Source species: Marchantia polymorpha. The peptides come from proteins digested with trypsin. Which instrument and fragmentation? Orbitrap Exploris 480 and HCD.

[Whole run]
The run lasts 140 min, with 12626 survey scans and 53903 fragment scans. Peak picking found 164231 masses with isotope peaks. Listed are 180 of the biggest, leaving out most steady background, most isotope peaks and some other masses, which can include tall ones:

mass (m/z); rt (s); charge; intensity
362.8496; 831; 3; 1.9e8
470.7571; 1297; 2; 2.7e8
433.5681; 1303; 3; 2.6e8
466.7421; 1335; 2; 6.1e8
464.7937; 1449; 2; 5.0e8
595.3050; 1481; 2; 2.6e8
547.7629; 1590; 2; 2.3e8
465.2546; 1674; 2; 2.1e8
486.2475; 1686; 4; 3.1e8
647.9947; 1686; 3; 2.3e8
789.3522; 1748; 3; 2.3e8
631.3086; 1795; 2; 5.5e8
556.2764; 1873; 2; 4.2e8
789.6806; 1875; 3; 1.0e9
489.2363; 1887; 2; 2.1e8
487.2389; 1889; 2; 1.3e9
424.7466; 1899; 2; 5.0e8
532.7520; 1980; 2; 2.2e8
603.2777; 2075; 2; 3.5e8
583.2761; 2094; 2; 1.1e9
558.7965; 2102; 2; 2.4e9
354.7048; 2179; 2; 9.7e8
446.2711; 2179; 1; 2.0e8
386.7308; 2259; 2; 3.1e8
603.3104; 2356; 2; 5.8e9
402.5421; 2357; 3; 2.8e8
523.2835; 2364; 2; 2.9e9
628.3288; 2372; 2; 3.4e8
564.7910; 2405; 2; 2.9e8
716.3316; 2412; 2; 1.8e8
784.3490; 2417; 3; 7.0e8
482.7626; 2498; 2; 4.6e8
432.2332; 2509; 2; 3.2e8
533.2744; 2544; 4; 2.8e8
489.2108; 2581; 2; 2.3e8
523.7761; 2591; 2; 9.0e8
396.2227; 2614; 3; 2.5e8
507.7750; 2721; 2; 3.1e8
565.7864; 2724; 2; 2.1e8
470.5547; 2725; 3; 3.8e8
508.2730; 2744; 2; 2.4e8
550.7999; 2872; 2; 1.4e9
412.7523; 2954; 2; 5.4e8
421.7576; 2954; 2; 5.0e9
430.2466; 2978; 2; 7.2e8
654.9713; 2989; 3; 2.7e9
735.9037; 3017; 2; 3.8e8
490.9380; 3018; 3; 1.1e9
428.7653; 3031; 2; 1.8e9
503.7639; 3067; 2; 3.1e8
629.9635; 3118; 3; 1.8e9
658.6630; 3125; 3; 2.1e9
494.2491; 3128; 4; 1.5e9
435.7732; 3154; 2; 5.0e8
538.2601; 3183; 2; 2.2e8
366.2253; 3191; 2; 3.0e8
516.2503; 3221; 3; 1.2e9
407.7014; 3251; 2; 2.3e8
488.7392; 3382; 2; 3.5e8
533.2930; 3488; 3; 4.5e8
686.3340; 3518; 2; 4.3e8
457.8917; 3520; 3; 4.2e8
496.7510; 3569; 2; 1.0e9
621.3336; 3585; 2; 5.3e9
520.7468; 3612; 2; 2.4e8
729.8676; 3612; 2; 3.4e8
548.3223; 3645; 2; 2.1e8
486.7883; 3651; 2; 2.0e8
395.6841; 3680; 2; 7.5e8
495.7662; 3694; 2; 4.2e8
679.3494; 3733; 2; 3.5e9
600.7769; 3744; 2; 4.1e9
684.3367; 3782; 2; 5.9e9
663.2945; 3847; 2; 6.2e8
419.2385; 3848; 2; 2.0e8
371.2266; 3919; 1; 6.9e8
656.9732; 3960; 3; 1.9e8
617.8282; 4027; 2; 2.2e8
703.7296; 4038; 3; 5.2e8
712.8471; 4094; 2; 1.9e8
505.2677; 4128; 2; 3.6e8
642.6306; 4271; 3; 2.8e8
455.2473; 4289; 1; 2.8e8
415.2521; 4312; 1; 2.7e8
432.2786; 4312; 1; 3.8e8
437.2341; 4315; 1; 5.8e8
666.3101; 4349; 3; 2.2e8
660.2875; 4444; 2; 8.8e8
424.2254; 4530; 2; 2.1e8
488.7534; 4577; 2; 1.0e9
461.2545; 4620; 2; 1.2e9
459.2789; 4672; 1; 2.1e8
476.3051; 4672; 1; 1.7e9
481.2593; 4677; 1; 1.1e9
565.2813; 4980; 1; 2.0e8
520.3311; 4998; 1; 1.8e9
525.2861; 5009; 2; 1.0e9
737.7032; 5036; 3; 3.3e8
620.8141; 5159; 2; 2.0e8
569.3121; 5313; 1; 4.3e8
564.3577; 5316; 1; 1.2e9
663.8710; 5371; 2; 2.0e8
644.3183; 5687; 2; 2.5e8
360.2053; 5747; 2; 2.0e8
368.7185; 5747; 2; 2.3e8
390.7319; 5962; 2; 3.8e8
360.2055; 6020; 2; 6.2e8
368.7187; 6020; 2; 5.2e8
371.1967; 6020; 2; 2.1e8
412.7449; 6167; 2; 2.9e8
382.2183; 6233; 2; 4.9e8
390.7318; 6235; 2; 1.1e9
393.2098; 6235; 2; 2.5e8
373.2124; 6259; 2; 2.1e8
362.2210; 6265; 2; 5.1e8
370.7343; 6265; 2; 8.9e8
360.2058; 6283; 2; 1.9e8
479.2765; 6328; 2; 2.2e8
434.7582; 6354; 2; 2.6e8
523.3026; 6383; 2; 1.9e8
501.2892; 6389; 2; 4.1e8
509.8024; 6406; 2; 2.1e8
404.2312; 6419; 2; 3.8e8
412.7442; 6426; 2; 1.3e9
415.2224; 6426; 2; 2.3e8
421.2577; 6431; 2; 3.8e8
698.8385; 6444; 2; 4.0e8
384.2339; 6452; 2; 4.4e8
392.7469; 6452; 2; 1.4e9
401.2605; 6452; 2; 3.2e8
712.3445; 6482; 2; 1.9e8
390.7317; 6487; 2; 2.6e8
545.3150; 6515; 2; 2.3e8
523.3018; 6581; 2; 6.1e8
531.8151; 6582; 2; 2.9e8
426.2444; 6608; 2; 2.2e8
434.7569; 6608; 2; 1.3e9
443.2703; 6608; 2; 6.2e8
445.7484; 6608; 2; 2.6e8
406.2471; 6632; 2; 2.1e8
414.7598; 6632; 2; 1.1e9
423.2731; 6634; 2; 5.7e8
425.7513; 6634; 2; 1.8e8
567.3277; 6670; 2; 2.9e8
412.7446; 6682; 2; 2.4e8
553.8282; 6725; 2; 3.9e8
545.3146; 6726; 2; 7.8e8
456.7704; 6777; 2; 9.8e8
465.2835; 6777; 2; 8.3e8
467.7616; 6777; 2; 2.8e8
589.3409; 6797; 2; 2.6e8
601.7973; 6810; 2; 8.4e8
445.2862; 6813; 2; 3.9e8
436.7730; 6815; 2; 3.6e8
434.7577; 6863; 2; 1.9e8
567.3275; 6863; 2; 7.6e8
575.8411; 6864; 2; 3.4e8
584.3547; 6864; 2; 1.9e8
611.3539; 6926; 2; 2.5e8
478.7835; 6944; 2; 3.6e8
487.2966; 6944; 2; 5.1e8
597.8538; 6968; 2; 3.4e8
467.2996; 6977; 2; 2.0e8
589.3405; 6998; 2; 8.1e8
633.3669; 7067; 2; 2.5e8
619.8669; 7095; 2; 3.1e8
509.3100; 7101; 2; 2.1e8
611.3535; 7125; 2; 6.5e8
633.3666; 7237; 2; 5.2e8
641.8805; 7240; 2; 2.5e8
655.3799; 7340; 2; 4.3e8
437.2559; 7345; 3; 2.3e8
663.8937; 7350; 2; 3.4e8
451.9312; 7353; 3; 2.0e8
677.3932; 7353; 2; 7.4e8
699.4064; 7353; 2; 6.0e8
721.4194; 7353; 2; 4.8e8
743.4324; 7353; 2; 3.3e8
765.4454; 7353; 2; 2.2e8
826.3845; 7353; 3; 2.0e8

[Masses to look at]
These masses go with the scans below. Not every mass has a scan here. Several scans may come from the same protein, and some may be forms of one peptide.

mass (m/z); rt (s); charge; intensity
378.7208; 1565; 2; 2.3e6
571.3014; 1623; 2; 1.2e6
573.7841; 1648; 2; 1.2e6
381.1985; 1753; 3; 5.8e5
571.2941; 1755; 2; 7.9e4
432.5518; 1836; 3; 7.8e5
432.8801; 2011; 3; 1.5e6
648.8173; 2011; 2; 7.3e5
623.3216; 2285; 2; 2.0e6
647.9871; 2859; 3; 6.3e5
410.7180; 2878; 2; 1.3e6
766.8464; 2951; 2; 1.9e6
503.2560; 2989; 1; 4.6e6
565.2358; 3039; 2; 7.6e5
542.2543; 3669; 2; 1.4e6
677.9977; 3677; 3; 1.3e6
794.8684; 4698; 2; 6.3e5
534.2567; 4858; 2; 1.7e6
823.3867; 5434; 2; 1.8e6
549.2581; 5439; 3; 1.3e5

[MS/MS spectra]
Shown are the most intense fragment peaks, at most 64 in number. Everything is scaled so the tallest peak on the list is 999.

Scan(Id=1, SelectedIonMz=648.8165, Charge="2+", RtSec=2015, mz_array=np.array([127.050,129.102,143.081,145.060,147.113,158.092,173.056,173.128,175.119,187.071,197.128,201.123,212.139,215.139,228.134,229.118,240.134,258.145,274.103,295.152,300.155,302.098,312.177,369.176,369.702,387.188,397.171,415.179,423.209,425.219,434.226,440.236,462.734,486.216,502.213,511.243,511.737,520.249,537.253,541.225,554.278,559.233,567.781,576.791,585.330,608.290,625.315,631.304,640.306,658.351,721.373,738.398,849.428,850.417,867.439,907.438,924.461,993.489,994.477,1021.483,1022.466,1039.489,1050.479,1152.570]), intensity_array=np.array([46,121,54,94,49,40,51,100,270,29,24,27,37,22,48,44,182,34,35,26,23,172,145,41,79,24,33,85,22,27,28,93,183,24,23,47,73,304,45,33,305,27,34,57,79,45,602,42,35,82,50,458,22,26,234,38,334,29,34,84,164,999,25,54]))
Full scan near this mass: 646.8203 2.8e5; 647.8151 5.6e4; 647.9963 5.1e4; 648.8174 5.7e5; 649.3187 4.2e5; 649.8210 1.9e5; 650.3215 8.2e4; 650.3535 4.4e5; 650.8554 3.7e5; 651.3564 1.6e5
Peak identities:
175.119 → y1
312.177 → y2
440.236 → y3
554.278 → y4
625.315 → y5
738.398 → y6
369.702 → y6^2
867.439 → y7
434.226 → y7^2
924.461 → y8
462.734 → y8^2
1039.489 → y9
520.249 → y9^2
1152.570 → y10
576.791 → y10^2
145.060 → b2
258.145 → b3
559.233 → b6
158.092 → y1-NH3
295.152 → y2-NH3
423.209 → y3-NH3
537.253 → y4-NH3
608.290 → y5-NH3
721.373 → y6-NH3
849.428 → y7-H2O
850.417 → y7-NH3
425.219 → y7-H2O^2
907.438 → y8-NH3
1021.483 → y9-H2O
1022.466 → y9-NH3
511.243 → y9-H2O^2
511.737 → y9-NH3^2
567.781 → y10-H2O^2
127.050 → b2-H2O
240.134 → b3-H2O
541.225 → b6-H2O
640.306 → p-NH3^2
173.056 → N[+0.9840]G internal
173.128 → SL-CO internal
187.071 → GE internal
201.123 → SL internal
229.118 → LN[+0.9840] internal
300.155 → GEL internal
302.098 → N[+0.9840]GE internal
415.179 → LN[+0.9840]GE internal
Peptide candidates: {"GSLN[+0.9840]GELANQHR": "99%"}
Protein: Calcium-transporting ATPase (AXG93_4492s1310, A0A176W5D5)

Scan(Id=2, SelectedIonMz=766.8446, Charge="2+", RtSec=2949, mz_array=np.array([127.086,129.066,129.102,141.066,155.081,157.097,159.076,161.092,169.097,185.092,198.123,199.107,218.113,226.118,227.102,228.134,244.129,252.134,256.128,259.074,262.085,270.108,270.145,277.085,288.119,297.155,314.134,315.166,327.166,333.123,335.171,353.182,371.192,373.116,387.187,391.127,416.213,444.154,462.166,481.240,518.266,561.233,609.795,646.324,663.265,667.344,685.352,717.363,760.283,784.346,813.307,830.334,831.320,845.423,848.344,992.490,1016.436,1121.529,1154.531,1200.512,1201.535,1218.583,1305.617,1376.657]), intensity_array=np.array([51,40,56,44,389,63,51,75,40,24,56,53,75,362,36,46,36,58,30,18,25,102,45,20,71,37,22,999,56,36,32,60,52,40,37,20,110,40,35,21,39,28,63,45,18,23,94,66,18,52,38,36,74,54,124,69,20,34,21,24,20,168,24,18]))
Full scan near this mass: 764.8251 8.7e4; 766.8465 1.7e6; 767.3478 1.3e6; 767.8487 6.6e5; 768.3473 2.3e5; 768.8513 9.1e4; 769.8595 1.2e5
Peak identities:
161.092 → y2
218.113 → y3
315.166 → y4
416.213 → y5
685.352 → y8
159.076 → b2
288.119 → b3
387.187 → b4
663.265 → b6
848.344 → b8
1016.436 → b10
297.155 → y4-H2O
667.344 → y8-H2O
141.066 → b2-H2O
270.108 → b3-H2O
760.283 → b7-NH3
784.346 → b8-CH4SO
830.334 → b8-H2O
831.320 → b8-NH3
1154.531 → b12-CH4SO
1200.512 → b12-H2O
127.086 → PG-CO internal
129.066 → GA internal
155.081 → PG internal
169.097 → AP internal
199.107 → TP internal
226.118 → PGA internal
252.134 → PAT-H2O internal
256.128 → TPG internal
259.074 → EM[+15.9949]-H2O internal
262.085 → M[+15.9949]N internal
270.145 → PAT internal
277.085 → EM[+15.9949] internal
327.166 → TPGA internal
333.123 → M[+15.9949]NA internal
371.192 → PATT internal
373.116 → EM[+15.9949]N-H2O internal
391.127 → EM[+15.9949]N internal
462.166 → EM[+15.9949]NA internal
Peptide candidates: {"GTEVEM[+15.9949]NAPATTPGAA": "99%"}
Protein: Calcium-transporting ATPase (AXG93_4492s1310, A0A176W5D5)

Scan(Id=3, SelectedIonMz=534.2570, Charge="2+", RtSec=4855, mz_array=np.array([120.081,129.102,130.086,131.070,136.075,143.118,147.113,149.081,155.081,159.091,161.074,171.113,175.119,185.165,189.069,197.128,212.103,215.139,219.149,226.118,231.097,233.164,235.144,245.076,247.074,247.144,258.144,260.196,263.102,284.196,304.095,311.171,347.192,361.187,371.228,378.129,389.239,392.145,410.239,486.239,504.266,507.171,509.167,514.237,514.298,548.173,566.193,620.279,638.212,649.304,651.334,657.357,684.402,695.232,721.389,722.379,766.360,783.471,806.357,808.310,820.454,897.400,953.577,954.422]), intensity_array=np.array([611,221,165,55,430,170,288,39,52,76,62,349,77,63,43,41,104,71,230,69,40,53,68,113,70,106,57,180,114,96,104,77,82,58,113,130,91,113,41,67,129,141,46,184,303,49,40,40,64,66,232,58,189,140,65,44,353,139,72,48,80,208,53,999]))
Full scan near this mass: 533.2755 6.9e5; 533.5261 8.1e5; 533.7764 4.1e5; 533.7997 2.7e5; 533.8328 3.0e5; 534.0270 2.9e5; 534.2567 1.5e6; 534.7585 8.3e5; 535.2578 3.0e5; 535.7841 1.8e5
Peak identities:
147.113 → y1
260.196 → y2
389.239 → y3
504.266 → y4
651.334 → y5
766.360 → y6
897.400 → y7
954.422 → y8
171.113 → b2
808.310 → b7
129.102 → y1-H2O
130.086 → y1-NH3
371.228 → y3-H2O
143.118 → a2
161.074 → GM-CO internal
189.069 → GM internal
245.076 → DE internal
247.074 → MD internal
263.102 → DF internal
304.095 → GMD internal
378.129 → DFD internal
392.145 → FDE internal
507.171 → DFDE internal
509.167 → MDFD internal
120.081 → Imm-F
Peptide candidates: {"IGMDFDEIK": "99%"}
Protein: Calcium-transporting ATPase (AXG93_4492s1310, A0A176W5D5)

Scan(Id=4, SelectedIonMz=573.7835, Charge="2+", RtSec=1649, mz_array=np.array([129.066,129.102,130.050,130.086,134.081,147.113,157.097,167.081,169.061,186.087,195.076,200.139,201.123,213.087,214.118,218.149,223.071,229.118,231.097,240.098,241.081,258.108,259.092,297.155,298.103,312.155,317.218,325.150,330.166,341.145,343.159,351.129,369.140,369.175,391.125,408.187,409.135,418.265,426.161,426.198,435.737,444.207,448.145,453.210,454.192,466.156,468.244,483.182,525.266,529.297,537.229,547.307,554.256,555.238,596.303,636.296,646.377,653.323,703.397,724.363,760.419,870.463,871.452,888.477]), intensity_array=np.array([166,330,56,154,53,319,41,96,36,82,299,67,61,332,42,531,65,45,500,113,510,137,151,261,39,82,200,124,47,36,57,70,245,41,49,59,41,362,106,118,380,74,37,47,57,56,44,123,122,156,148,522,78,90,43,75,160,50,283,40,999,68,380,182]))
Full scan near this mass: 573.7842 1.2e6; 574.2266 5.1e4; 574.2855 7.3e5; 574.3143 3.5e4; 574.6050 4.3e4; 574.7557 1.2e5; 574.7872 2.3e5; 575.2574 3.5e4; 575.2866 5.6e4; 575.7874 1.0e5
Peak identities:
147.113 → y1
218.149 → y2
317.218 → y3
418.265 → y4
547.307 → y5
646.377 → y6
703.397 → y7
760.419 → y8
888.477 → y9
259.092 → b2
129.102 → y1-H2O
130.086 → y1-NH3
200.139 → y2-H2O
201.123 → y2-NH3
529.297 → y5-H2O
870.463 → y9-H2O
871.452 → y9-NH3
435.737 → y9-H2O^2
241.081 → b2-H2O
369.140 → b3-H2O
426.161 → b4-H2O
483.182 → b5-H2O
231.097 → a2
157.097 → GV internal
186.087 → QG internal
214.118 → GGV internal
229.118 → VE internal
240.098 → EQ-H2O internal
258.108 → EQ internal
312.155 → VET-H2O internal
330.166 → VET internal
343.159 → GGVE internal
Peptide candidates: {"EEQGGVETVAK": "99%"}
Protein: Calcium-transporting ATPase (AXG93_4492s1310, A0A176W5D5)

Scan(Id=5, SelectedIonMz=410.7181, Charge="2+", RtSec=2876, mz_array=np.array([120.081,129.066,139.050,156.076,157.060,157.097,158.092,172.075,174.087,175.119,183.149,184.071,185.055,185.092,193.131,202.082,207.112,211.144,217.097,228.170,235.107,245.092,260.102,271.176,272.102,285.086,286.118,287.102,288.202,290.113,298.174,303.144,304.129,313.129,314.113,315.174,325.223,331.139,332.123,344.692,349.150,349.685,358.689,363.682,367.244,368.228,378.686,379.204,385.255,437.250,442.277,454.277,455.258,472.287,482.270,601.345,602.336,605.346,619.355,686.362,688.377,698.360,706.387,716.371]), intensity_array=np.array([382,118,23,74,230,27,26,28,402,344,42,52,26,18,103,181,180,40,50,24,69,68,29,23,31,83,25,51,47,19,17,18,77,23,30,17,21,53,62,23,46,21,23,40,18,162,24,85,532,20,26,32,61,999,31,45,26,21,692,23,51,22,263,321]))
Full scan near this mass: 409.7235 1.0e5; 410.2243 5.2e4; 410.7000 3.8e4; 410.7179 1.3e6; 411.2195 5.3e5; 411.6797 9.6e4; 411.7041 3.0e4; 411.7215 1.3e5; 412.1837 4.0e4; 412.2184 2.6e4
Peak identities:
175.119 → y1
288.202 → y2
385.255 → y3
472.287 → y4
619.355 → y5
706.387 → y6
202.082 → b2
349.150 → b3
158.092 → y1-NH3
271.176 → y2-NH3
367.244 → y3-H2O
368.228 → y3-NH3
454.277 → y4-H2O
455.258 → y4-NH3
601.345 → y5-H2O
688.377 → y6-H2O
344.692 → y6-H2O^2
184.071 → b2-H2O
185.055 → b2-NH3
331.139 → b3-H2O
332.123 → b3-NH3
174.087 → a2
157.097 → SP-CO internal
183.149 → PL-CO internal
185.092 → SP internal
207.112 → SF-CO internal
211.144 → PL internal
217.097 → SF-H2O internal
235.107 → SF internal
298.174 → SPL internal
120.081 → Imm-F
Peptide candidates: {"NSFSPLR": "99%"}
Protein: Calcium-transporting ATPase (AXG93_4492s1310, A0A176W5D5)

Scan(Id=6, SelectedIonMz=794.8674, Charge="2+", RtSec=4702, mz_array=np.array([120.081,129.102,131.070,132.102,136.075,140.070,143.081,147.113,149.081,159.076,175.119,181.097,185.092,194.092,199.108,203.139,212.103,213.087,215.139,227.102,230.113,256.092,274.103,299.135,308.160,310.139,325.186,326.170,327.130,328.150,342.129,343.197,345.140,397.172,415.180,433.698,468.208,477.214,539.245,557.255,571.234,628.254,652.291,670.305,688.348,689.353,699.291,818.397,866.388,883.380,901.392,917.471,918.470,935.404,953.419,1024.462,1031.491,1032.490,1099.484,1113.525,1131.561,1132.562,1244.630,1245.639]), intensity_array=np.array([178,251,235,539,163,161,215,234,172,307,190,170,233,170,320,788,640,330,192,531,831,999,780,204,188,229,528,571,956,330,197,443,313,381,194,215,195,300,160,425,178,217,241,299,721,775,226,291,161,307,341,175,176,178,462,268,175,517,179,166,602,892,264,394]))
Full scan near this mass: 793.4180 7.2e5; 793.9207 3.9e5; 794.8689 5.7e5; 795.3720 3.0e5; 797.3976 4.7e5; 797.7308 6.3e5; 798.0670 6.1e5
Peak identities:
132.102 → y1
203.139 → y2
688.348 → y7
274.103 → b3
345.140 → b4
571.234 → b6
670.305 → b7
901.392 → b10
1099.484 → b12
343.197 → y4-H2O
256.092 → b3-H2O
327.130 → b4-H2O
652.291 → b7-H2O
883.380 → b10-H2O
212.103 → GTA-H2O internal
230.113 → GTA internal
308.160 → PEV-H2O internal
310.139 → PTE-H2O internal
326.170 → PEV internal
328.150 → PTE internal
415.180 → SPTE internal
557.255 → PEVSGS internal
Peptide candidates: {"DGTAPEVSGSPTESAAL": "99%"}
Protein: Calcium-transporting ATPase (AXG93_4492s1310, A0A176W5D5)

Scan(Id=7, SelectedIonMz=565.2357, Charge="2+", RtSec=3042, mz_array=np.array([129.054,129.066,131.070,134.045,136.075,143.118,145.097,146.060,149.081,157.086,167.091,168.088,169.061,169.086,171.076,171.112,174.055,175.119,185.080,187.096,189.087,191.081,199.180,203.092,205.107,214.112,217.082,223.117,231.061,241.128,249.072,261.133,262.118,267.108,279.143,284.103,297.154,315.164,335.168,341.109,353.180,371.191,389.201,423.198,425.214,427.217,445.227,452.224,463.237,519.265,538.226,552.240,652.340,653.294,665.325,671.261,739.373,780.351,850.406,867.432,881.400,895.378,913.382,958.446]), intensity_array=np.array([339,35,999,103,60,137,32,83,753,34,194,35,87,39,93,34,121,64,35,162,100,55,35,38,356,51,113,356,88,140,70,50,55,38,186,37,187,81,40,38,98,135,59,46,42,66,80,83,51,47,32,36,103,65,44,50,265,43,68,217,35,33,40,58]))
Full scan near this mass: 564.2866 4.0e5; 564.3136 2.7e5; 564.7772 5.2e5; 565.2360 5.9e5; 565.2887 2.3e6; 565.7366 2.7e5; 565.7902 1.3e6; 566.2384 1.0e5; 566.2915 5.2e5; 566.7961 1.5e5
Peak identities:
134.045 → y1
249.072 → y2
671.261 → y6
913.382 → y8
217.082 → b2
653.294 → b6
881.400 → b8
231.061 → y2-H2O
895.378 → y8-H2O
189.087 → a2
Peptide candidates: {"TDLEHGIDDD": "75%", "other": "25%"}
Protein: Calcium-transporting ATPase (AXG93_4492s1310, A0A176W5D5), if the peptide is right

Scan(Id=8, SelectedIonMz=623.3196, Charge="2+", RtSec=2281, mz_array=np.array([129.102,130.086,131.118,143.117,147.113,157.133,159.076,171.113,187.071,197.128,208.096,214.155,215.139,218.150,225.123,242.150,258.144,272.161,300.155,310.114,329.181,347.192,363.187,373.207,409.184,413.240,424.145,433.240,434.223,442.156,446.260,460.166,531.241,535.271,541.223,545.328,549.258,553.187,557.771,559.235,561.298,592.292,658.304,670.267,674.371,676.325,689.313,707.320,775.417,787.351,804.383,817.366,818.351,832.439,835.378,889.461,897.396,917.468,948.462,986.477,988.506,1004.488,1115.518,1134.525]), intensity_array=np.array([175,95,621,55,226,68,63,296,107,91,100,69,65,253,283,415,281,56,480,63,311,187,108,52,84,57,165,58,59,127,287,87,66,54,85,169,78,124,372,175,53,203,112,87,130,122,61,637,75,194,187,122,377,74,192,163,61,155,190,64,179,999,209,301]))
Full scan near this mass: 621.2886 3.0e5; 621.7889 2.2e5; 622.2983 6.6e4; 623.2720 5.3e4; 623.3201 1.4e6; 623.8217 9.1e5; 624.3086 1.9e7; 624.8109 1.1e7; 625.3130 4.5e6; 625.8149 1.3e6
Peak identities:
147.113 → y1
433.240 → y5
561.298 → y6
676.325 → y7
804.383 → y8
917.468 → y9
988.506 → y10
258.144 → b3
329.181 → b4
129.102 → y1-H2O
130.086 → y1-NH3
787.351 → y8-NH3
Peptide candidates: {"SGIAIQDQGAASK": "90%"}
Protein: histone deacetylase (AXG93_4019s1130, A0A176WL65)

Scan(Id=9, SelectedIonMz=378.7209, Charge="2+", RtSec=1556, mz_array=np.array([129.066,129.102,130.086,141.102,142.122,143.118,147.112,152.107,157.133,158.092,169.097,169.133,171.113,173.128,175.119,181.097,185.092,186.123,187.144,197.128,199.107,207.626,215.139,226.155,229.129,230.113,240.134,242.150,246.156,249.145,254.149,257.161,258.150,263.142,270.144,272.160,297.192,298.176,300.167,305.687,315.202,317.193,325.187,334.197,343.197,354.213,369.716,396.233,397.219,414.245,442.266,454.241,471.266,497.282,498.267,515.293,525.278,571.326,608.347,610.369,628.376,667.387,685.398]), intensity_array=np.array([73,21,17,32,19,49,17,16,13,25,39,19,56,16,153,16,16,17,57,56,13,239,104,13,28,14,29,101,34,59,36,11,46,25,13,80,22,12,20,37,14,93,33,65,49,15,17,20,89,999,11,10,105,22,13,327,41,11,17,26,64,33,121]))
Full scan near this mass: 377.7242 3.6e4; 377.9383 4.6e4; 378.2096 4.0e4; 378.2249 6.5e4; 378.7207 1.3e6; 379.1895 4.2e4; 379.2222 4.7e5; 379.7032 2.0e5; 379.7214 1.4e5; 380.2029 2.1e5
Peak identities:
175.119 → y1
246.156 → y2
317.193 → y3
414.245 → y4
207.626 → y4^2
515.293 → y5
258.150 → y5^2
628.376 → y6
685.398 → y7
129.066 → b2
242.150 → b3
343.197 → b4
158.092 → y1-NH3
229.129 → y2-NH3
300.167 → y3-NH3
396.233 → y4-H2O
397.219 → y4-NH3
497.282 → y5-H2O
498.267 → y5-NH3
249.145 → y5-H2O^2
610.369 → y6-H2O
305.687 → y6-H2O^2
667.387 → y7-H2O
334.197 → y7-H2O^2
325.187 → b4-H2O
315.202 → a4
369.716 → p-H2O^2
141.102 → PA-CO internal
143.118 → GL-CO internal
169.097 → PA internal
171.113 → GL internal
181.097 → TP-H2O internal
187.144 → LT-CO internal
197.128 → LT-H2O internal
199.107 → TP internal
215.139 → LT internal
240.134 → PAA internal
254.149 → GLT-H2O internal
270.144 → TPA internal
272.160 → GLT internal
Peptide candidates: {"AGLTPAAR": "99%"}
Protein: V-type proton ATPase subunit a (AXG93_1971s1020, A0A176WJ14)

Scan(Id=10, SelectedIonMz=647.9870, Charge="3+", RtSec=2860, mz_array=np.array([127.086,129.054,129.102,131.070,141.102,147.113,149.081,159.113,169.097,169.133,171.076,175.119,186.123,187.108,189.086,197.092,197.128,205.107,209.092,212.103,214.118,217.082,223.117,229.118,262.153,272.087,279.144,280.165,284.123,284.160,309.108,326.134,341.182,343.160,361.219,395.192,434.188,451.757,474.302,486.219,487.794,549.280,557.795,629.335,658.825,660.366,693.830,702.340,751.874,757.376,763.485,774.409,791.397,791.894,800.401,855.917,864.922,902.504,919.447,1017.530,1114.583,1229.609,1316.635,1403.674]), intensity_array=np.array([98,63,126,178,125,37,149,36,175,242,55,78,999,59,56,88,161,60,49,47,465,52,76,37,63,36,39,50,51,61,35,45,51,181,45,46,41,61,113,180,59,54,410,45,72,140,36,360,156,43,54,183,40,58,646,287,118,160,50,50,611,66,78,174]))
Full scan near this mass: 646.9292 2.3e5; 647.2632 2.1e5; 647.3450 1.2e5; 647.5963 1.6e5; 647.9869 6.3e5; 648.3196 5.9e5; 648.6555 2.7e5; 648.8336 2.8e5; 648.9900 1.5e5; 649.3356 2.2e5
Peak identities:
175.119 → y1
262.153 → y2
361.219 → y3
474.302 → y4
660.366 → y6
774.409 → y7
902.504 → y8
451.757 → y8^2
1017.530 → y9
1114.583 → y10
557.795 → y10^2
1229.609 → y11
1316.635 → y12
658.825 → y12^2
1403.674 → y13
702.340 → y13^2
751.874 → y14^2
800.401 → y15^2
864.922 → y16^2
214.118 → b2
343.160 → b3
757.376 → y7-NH3
549.280 → y10-NH3^2
693.830 → y13-NH3^2
791.397 → y15-H2O^2
791.894 → y15-NH3^2
855.917 → y16-H2O^2
197.092 → b2-NH3
326.134 → b3-NH3
186.123 → a2
159.113 → VS-CO internal
169.097 → VS-H2O internal
169.133 → PV-CO internal
187.108 → VS internal
197.128 → PV internal
229.118 → VE internal
284.160 → PVS internal
341.182 → PDK internal
486.219 → PVSSD internal
Peptide candidates: {"NVEPVSSDPDKNGELVSR": "99%"}
Protein: Calcium-transporting ATPase (AXG93_4492s1310, A0A176W5D5)

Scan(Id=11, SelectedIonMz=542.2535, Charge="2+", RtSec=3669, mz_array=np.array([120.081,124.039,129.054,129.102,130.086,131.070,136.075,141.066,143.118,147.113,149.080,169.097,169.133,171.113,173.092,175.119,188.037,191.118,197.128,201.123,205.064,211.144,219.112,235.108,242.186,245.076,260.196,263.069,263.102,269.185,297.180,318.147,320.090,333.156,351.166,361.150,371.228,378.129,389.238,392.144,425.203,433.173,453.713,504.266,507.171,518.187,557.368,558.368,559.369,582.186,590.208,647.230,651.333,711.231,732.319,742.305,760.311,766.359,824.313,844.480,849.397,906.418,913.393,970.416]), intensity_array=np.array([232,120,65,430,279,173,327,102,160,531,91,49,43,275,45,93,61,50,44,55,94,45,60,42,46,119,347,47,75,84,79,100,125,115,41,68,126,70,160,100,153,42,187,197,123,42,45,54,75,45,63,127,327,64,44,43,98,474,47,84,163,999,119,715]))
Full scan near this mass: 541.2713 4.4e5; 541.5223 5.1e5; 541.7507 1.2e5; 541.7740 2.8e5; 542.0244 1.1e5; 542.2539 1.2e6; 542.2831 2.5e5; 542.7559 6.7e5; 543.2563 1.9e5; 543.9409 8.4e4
Compared with scan 3, the neutral mass is about 15.99 Da heavier. Recurring here: that scan's b2, y1, y2, y3, y4, y5 and y6. Moved by the same mass: that scan's b7 to 824.313, y7 to 913.393, y8 to 970.416.
Peak identities:
147.113 → y1
260.196 → y2
389.238 → y3
504.266 → y4
651.333 → y5
766.359 → y6
913.393 → y7
970.416 → y8
171.113 → b2
318.147 → b3
433.173 → b4
824.313 → b7
129.102 → y1-H2O
130.086 → y1-NH3
242.186 → y2-H2O
371.228 → y3-H2O
849.397 → y7-CH4SO
906.418 → y8-CH4SO
760.311 → b7-CH4SO
143.118 → a2
205.064 → GM[+15.9949] internal
235.108 → DF-CO internal
245.076 → DE internal
263.069 → M[+15.9949]D internal
263.102 → DF internal
320.090 → GM[+15.9949]D internal
378.129 → DFD internal
392.144 → FDE internal
507.171 → DFDE internal
120.081 → Imm-F
Peptide candidates: {"IGM[+15.9949]DFDEIK": "99%"}
Protein: Calcium-transporting ATPase (AXG93_4492s1310, A0A176W5D5)

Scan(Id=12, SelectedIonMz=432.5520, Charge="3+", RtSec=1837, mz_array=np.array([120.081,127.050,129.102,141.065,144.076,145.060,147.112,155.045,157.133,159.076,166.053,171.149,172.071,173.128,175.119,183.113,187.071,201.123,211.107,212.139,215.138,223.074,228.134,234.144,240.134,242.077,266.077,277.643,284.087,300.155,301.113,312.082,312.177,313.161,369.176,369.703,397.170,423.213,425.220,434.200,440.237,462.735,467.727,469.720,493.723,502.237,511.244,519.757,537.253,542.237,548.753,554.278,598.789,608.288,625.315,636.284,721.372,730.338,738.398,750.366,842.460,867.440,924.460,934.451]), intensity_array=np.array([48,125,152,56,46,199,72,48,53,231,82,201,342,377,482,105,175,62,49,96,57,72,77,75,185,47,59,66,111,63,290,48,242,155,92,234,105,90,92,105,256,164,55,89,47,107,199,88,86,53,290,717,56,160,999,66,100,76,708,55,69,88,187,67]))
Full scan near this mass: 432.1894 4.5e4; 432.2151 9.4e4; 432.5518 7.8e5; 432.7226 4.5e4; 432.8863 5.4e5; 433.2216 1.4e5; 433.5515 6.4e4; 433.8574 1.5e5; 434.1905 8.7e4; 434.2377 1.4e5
Against scan 1, the neutral mass is about 0.98 Da lighter. The peaks in common include scan 1's y3, y4, y5, y6, y6^2, y7, y8 and y8^2. Shifted by that mass, divided by the ion's charge: scan 1's y9^2 to 519.757.
Peak identities:
175.119 → y1
312.177 → y2
440.237 → y3
554.278 → y4
277.643 → y4^2
625.315 → y5
313.161 → y5^2
738.398 → y6
369.703 → y6^2
867.440 → y7
924.460 → y8
462.735 → y8^2
519.757 → y9^2
145.060 → b2
423.213 → y3-NH3
537.253 → y4-NH3
608.288 → y5-NH3
721.372 → y6-NH3
425.220 → y7-H2O^2
511.244 → y9-NH3^2
127.050 → b2-H2O
240.134 → b3-H2O
144.076 → NG-CO internal
159.076 → GE-CO internal
172.071 → NG internal
173.128 → SL-CO internal
183.113 → SL-H2O internal
187.071 → GE internal
201.123 → SL internal
228.134 → LN internal
300.155 → GEL internal
301.113 → NGE internal
Peptide candidates: {"GSLNGELANQHR": "99%"}
Protein: Calcium-transporting ATPase (AXG93_4492s1310, A0A176W5D5)

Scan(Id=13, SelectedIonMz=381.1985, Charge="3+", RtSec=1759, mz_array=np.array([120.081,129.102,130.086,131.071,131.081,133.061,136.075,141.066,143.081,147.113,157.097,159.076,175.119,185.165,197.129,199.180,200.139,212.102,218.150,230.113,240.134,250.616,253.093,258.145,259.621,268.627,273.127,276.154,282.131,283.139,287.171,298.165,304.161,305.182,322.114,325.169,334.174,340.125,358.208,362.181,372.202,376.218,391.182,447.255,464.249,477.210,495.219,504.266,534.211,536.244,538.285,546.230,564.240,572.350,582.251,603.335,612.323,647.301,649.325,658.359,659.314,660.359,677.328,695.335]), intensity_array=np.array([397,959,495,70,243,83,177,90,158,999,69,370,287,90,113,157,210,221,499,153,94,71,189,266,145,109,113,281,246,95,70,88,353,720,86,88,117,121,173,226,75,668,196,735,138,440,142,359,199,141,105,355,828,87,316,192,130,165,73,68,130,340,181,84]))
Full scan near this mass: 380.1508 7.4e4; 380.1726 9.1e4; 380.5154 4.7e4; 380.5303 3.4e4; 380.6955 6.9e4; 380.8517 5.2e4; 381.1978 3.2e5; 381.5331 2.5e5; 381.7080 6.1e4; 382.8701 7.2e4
Peak identities:
147.113 → y1
218.150 → y2
305.182 → y3
376.218 → y4
447.255 → y5
495.219 → b4
582.251 → b5
695.335 → b6
129.102 → y1-H2O
130.086 → y1-NH3
200.139 → y2-H2O
287.171 → y3-H2O
358.208 → y4-H2O
362.181 → b3-H2O
477.210 → b4-H2O
564.240 → b5-H2O
677.328 → b6-H2O
131.081 → AS-CO internal
141.066 → AS-H2O internal
143.081 → AA internal
159.076 → AS internal
212.102 → AAS-H2O internal
230.113 → AAS internal
253.093 → HD internal
322.114 → HDS-H2O internal
340.125 → HDS internal
Peptide candidates: {"ELHDSLAASAK": "99%"}
Protein: Acyl-CoA-binding domain-containing protein (AXG93_3310s1200, A0A176W2C6)

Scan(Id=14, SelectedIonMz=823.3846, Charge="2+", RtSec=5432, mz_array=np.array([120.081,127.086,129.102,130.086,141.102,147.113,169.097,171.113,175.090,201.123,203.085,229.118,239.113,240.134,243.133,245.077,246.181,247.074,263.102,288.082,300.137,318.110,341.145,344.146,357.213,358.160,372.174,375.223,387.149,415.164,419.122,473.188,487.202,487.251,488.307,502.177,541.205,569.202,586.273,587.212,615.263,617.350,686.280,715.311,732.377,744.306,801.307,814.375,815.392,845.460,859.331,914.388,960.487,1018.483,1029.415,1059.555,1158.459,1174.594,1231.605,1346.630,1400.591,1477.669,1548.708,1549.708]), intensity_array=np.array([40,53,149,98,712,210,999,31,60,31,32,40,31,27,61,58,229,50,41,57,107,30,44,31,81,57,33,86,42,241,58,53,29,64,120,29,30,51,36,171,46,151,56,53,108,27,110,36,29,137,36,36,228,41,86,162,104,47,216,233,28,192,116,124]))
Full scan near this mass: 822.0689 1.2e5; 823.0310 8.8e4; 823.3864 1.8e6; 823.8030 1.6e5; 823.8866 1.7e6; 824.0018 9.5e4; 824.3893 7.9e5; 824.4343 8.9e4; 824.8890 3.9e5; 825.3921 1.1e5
Peak identities:
147.113 → y1
246.181 → y2
375.223 → y3
488.307 → y4
617.350 → y5
732.377 → y6
845.460 → y7
960.487 → y8
1059.555 → y9
1231.605 → y11
1346.630 → y12
1477.669 → y13
1548.708 → y14
169.097 → b2
300.137 → b3
415.164 → b4
587.212 → b6
686.280 → b7
801.307 → b8
914.388 → b9
1029.415 → b10
1158.459 → b11
1400.591 → b13
129.102 → y1-H2O
130.086 → y1-NH3
357.213 → y3-H2O
569.202 → b6-H2O
141.102 → a2
814.375 → p-H2O^2
175.090 → AM-CO internal
201.123 → DL-CO internal
203.085 → AM internal
229.118 → DL internal
243.133 → EL internal
245.077 → DE internal
247.074 → MD internal
288.082 → DGD internal
318.110 → AMD internal
344.146 → DLD internal
358.160 → LDE internal
372.174 → ELE internal
387.149 → DGDV internal
419.122 → MDGD internal
473.188 → DLDE internal
487.202 → DELE internal
1549.708 → y14 isotope
Peptide candidates: {"PAMDGDVDLDELEVK": "99%"}
Protein: V-type proton ATPase subunit a (AXG93_1971s1020, A0A176WJ14)

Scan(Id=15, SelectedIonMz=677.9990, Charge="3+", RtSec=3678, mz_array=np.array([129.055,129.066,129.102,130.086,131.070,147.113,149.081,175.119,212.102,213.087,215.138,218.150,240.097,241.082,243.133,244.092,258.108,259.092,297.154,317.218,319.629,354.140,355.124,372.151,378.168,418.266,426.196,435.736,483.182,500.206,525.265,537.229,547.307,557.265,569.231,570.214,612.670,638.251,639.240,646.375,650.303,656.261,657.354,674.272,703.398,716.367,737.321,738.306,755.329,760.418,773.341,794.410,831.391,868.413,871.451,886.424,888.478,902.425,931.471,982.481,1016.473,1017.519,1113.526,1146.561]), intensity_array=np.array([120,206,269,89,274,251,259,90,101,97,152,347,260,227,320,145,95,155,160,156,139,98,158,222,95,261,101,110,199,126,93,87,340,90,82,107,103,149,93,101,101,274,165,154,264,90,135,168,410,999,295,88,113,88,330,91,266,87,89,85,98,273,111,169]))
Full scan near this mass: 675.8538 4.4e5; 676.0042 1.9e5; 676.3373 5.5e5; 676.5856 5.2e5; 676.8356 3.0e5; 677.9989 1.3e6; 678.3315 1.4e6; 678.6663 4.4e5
Against scan 4, this peptide measures about 885.42 Da heavier. Recurring here: that scan's y2, y3, y4, y5, y6, y7, y8 and y9.
Peak identities:
147.113 → y1
218.150 → y2
317.218 → y3
418.266 → y4
547.307 → y5
646.375 → y6
703.398 → y7
760.418 → y8
888.478 → y9
1017.519 → y10
1146.561 → y11
244.092 → b2
372.151 → b3
500.206 → b4
674.272 → b6
773.341 → b7
886.424 → b8
129.102 → y1-H2O
130.086 → y1-NH3
871.451 → y9-NH3
435.736 → y9-H2O^2
354.140 → b3-H2O
355.124 → b3-NH3
483.182 → b4-NH3
569.231 → b5-H2O
570.214 → b5-NH3
656.261 → b6-H2O
755.329 → b7-H2O
868.413 → b8-H2O
215.138 → LE-CO internal
240.097 → EQ-H2O internal
241.082 → EE-H2O internal
243.133 → LE internal
258.108 → EQ internal
259.092 → EE internal
Peptide candidates: {"QDQQSSVLEEQGGVETVAK": "99%"}
Protein: Calcium-transporting ATPase (AXG93_4492s1310, A0A176W5D5)

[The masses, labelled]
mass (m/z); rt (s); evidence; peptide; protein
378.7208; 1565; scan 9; AGLTPAAR; V-type proton ATPase subunit a (A0A176WJ14)
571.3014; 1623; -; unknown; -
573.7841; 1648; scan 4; EEQGGVETVAK; Calcium-transporting ATPase (A0A176W5D5)
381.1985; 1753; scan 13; ELHDSLAASAK; Acyl-CoA-binding domain-containing protein (A0A176W2C6)
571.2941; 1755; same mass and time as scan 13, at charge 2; ELHDSLAASAK; Acyl-CoA-binding domain-containing protein (A0A176W2C6)
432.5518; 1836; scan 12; GSLNGELANQHR; Calcium-transporting ATPase (A0A176W5D5)
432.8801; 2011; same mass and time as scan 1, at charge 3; GSLN[+0.9840]GELANQHR; Calcium-transporting ATPase (A0A176W5D5)
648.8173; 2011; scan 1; GSLN[+0.9840]GELANQHR; Calcium-transporting ATPase (A0A176W5D5)
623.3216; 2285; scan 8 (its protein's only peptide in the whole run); SGIAIQDQGAASK; histone deacetylase (A0A176WL65) (rests on one peptide)
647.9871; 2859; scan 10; NVEPVSSDPDKNGELVSR; Calcium-transporting ATPase (A0A176W5D5)
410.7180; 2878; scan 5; NSFSPLR; Calcium-transporting ATPase (A0A176W5D5)
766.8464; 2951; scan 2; GTEVEM[+15.9949]NAPATTPGAA; Calcium-transporting ATPase (A0A176W5D5)
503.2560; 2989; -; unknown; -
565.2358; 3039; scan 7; TDLEHGIDDD (uncertain); Calcium-transporting ATPase (A0A176W5D5), if the peptide is right
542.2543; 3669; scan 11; IGM[+15.9949]DFDEIK; Calcium-transporting ATPase (A0A176W5D5)
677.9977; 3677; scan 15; QDQQSSVLEEQGGVETVAK; Calcium-transporting ATPase (A0A176W5D5)
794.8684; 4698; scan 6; DGTAPEVSGSPTESAAL; Calcium-transporting ATPase (A0A176W5D5)
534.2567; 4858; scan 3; IGMDFDEIK; Calcium-transporting ATPase (A0A176W5D5)
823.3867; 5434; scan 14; PAMDGDVDLDELEVK; V-type proton ATPase subunit a (A0A176WJ14)
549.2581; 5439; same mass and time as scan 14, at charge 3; PAMDGDVDLDELEVK; V-type proton ATPase subunit a (A0A176WJ14)

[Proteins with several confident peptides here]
- Scans 1, 2, 3, 4, 5, 6, 10, 11, 12 and 15: 8 peptides of Calcium-transporting ATPase (AXG93_4492s1310, A0A176W5D5). These scans cover residues 4-10, 67-84, 130-148, 532-548, 554-562 and 1092-1119 of its 1124 residues. Scan 7 may belong here too.
- Scans 9 and 14: 2 peptides of V-type proton ATPase subunit a (AXG93_1971s1020, A0A176WJ14). These scans cover residues 77-99 of its 815 residues.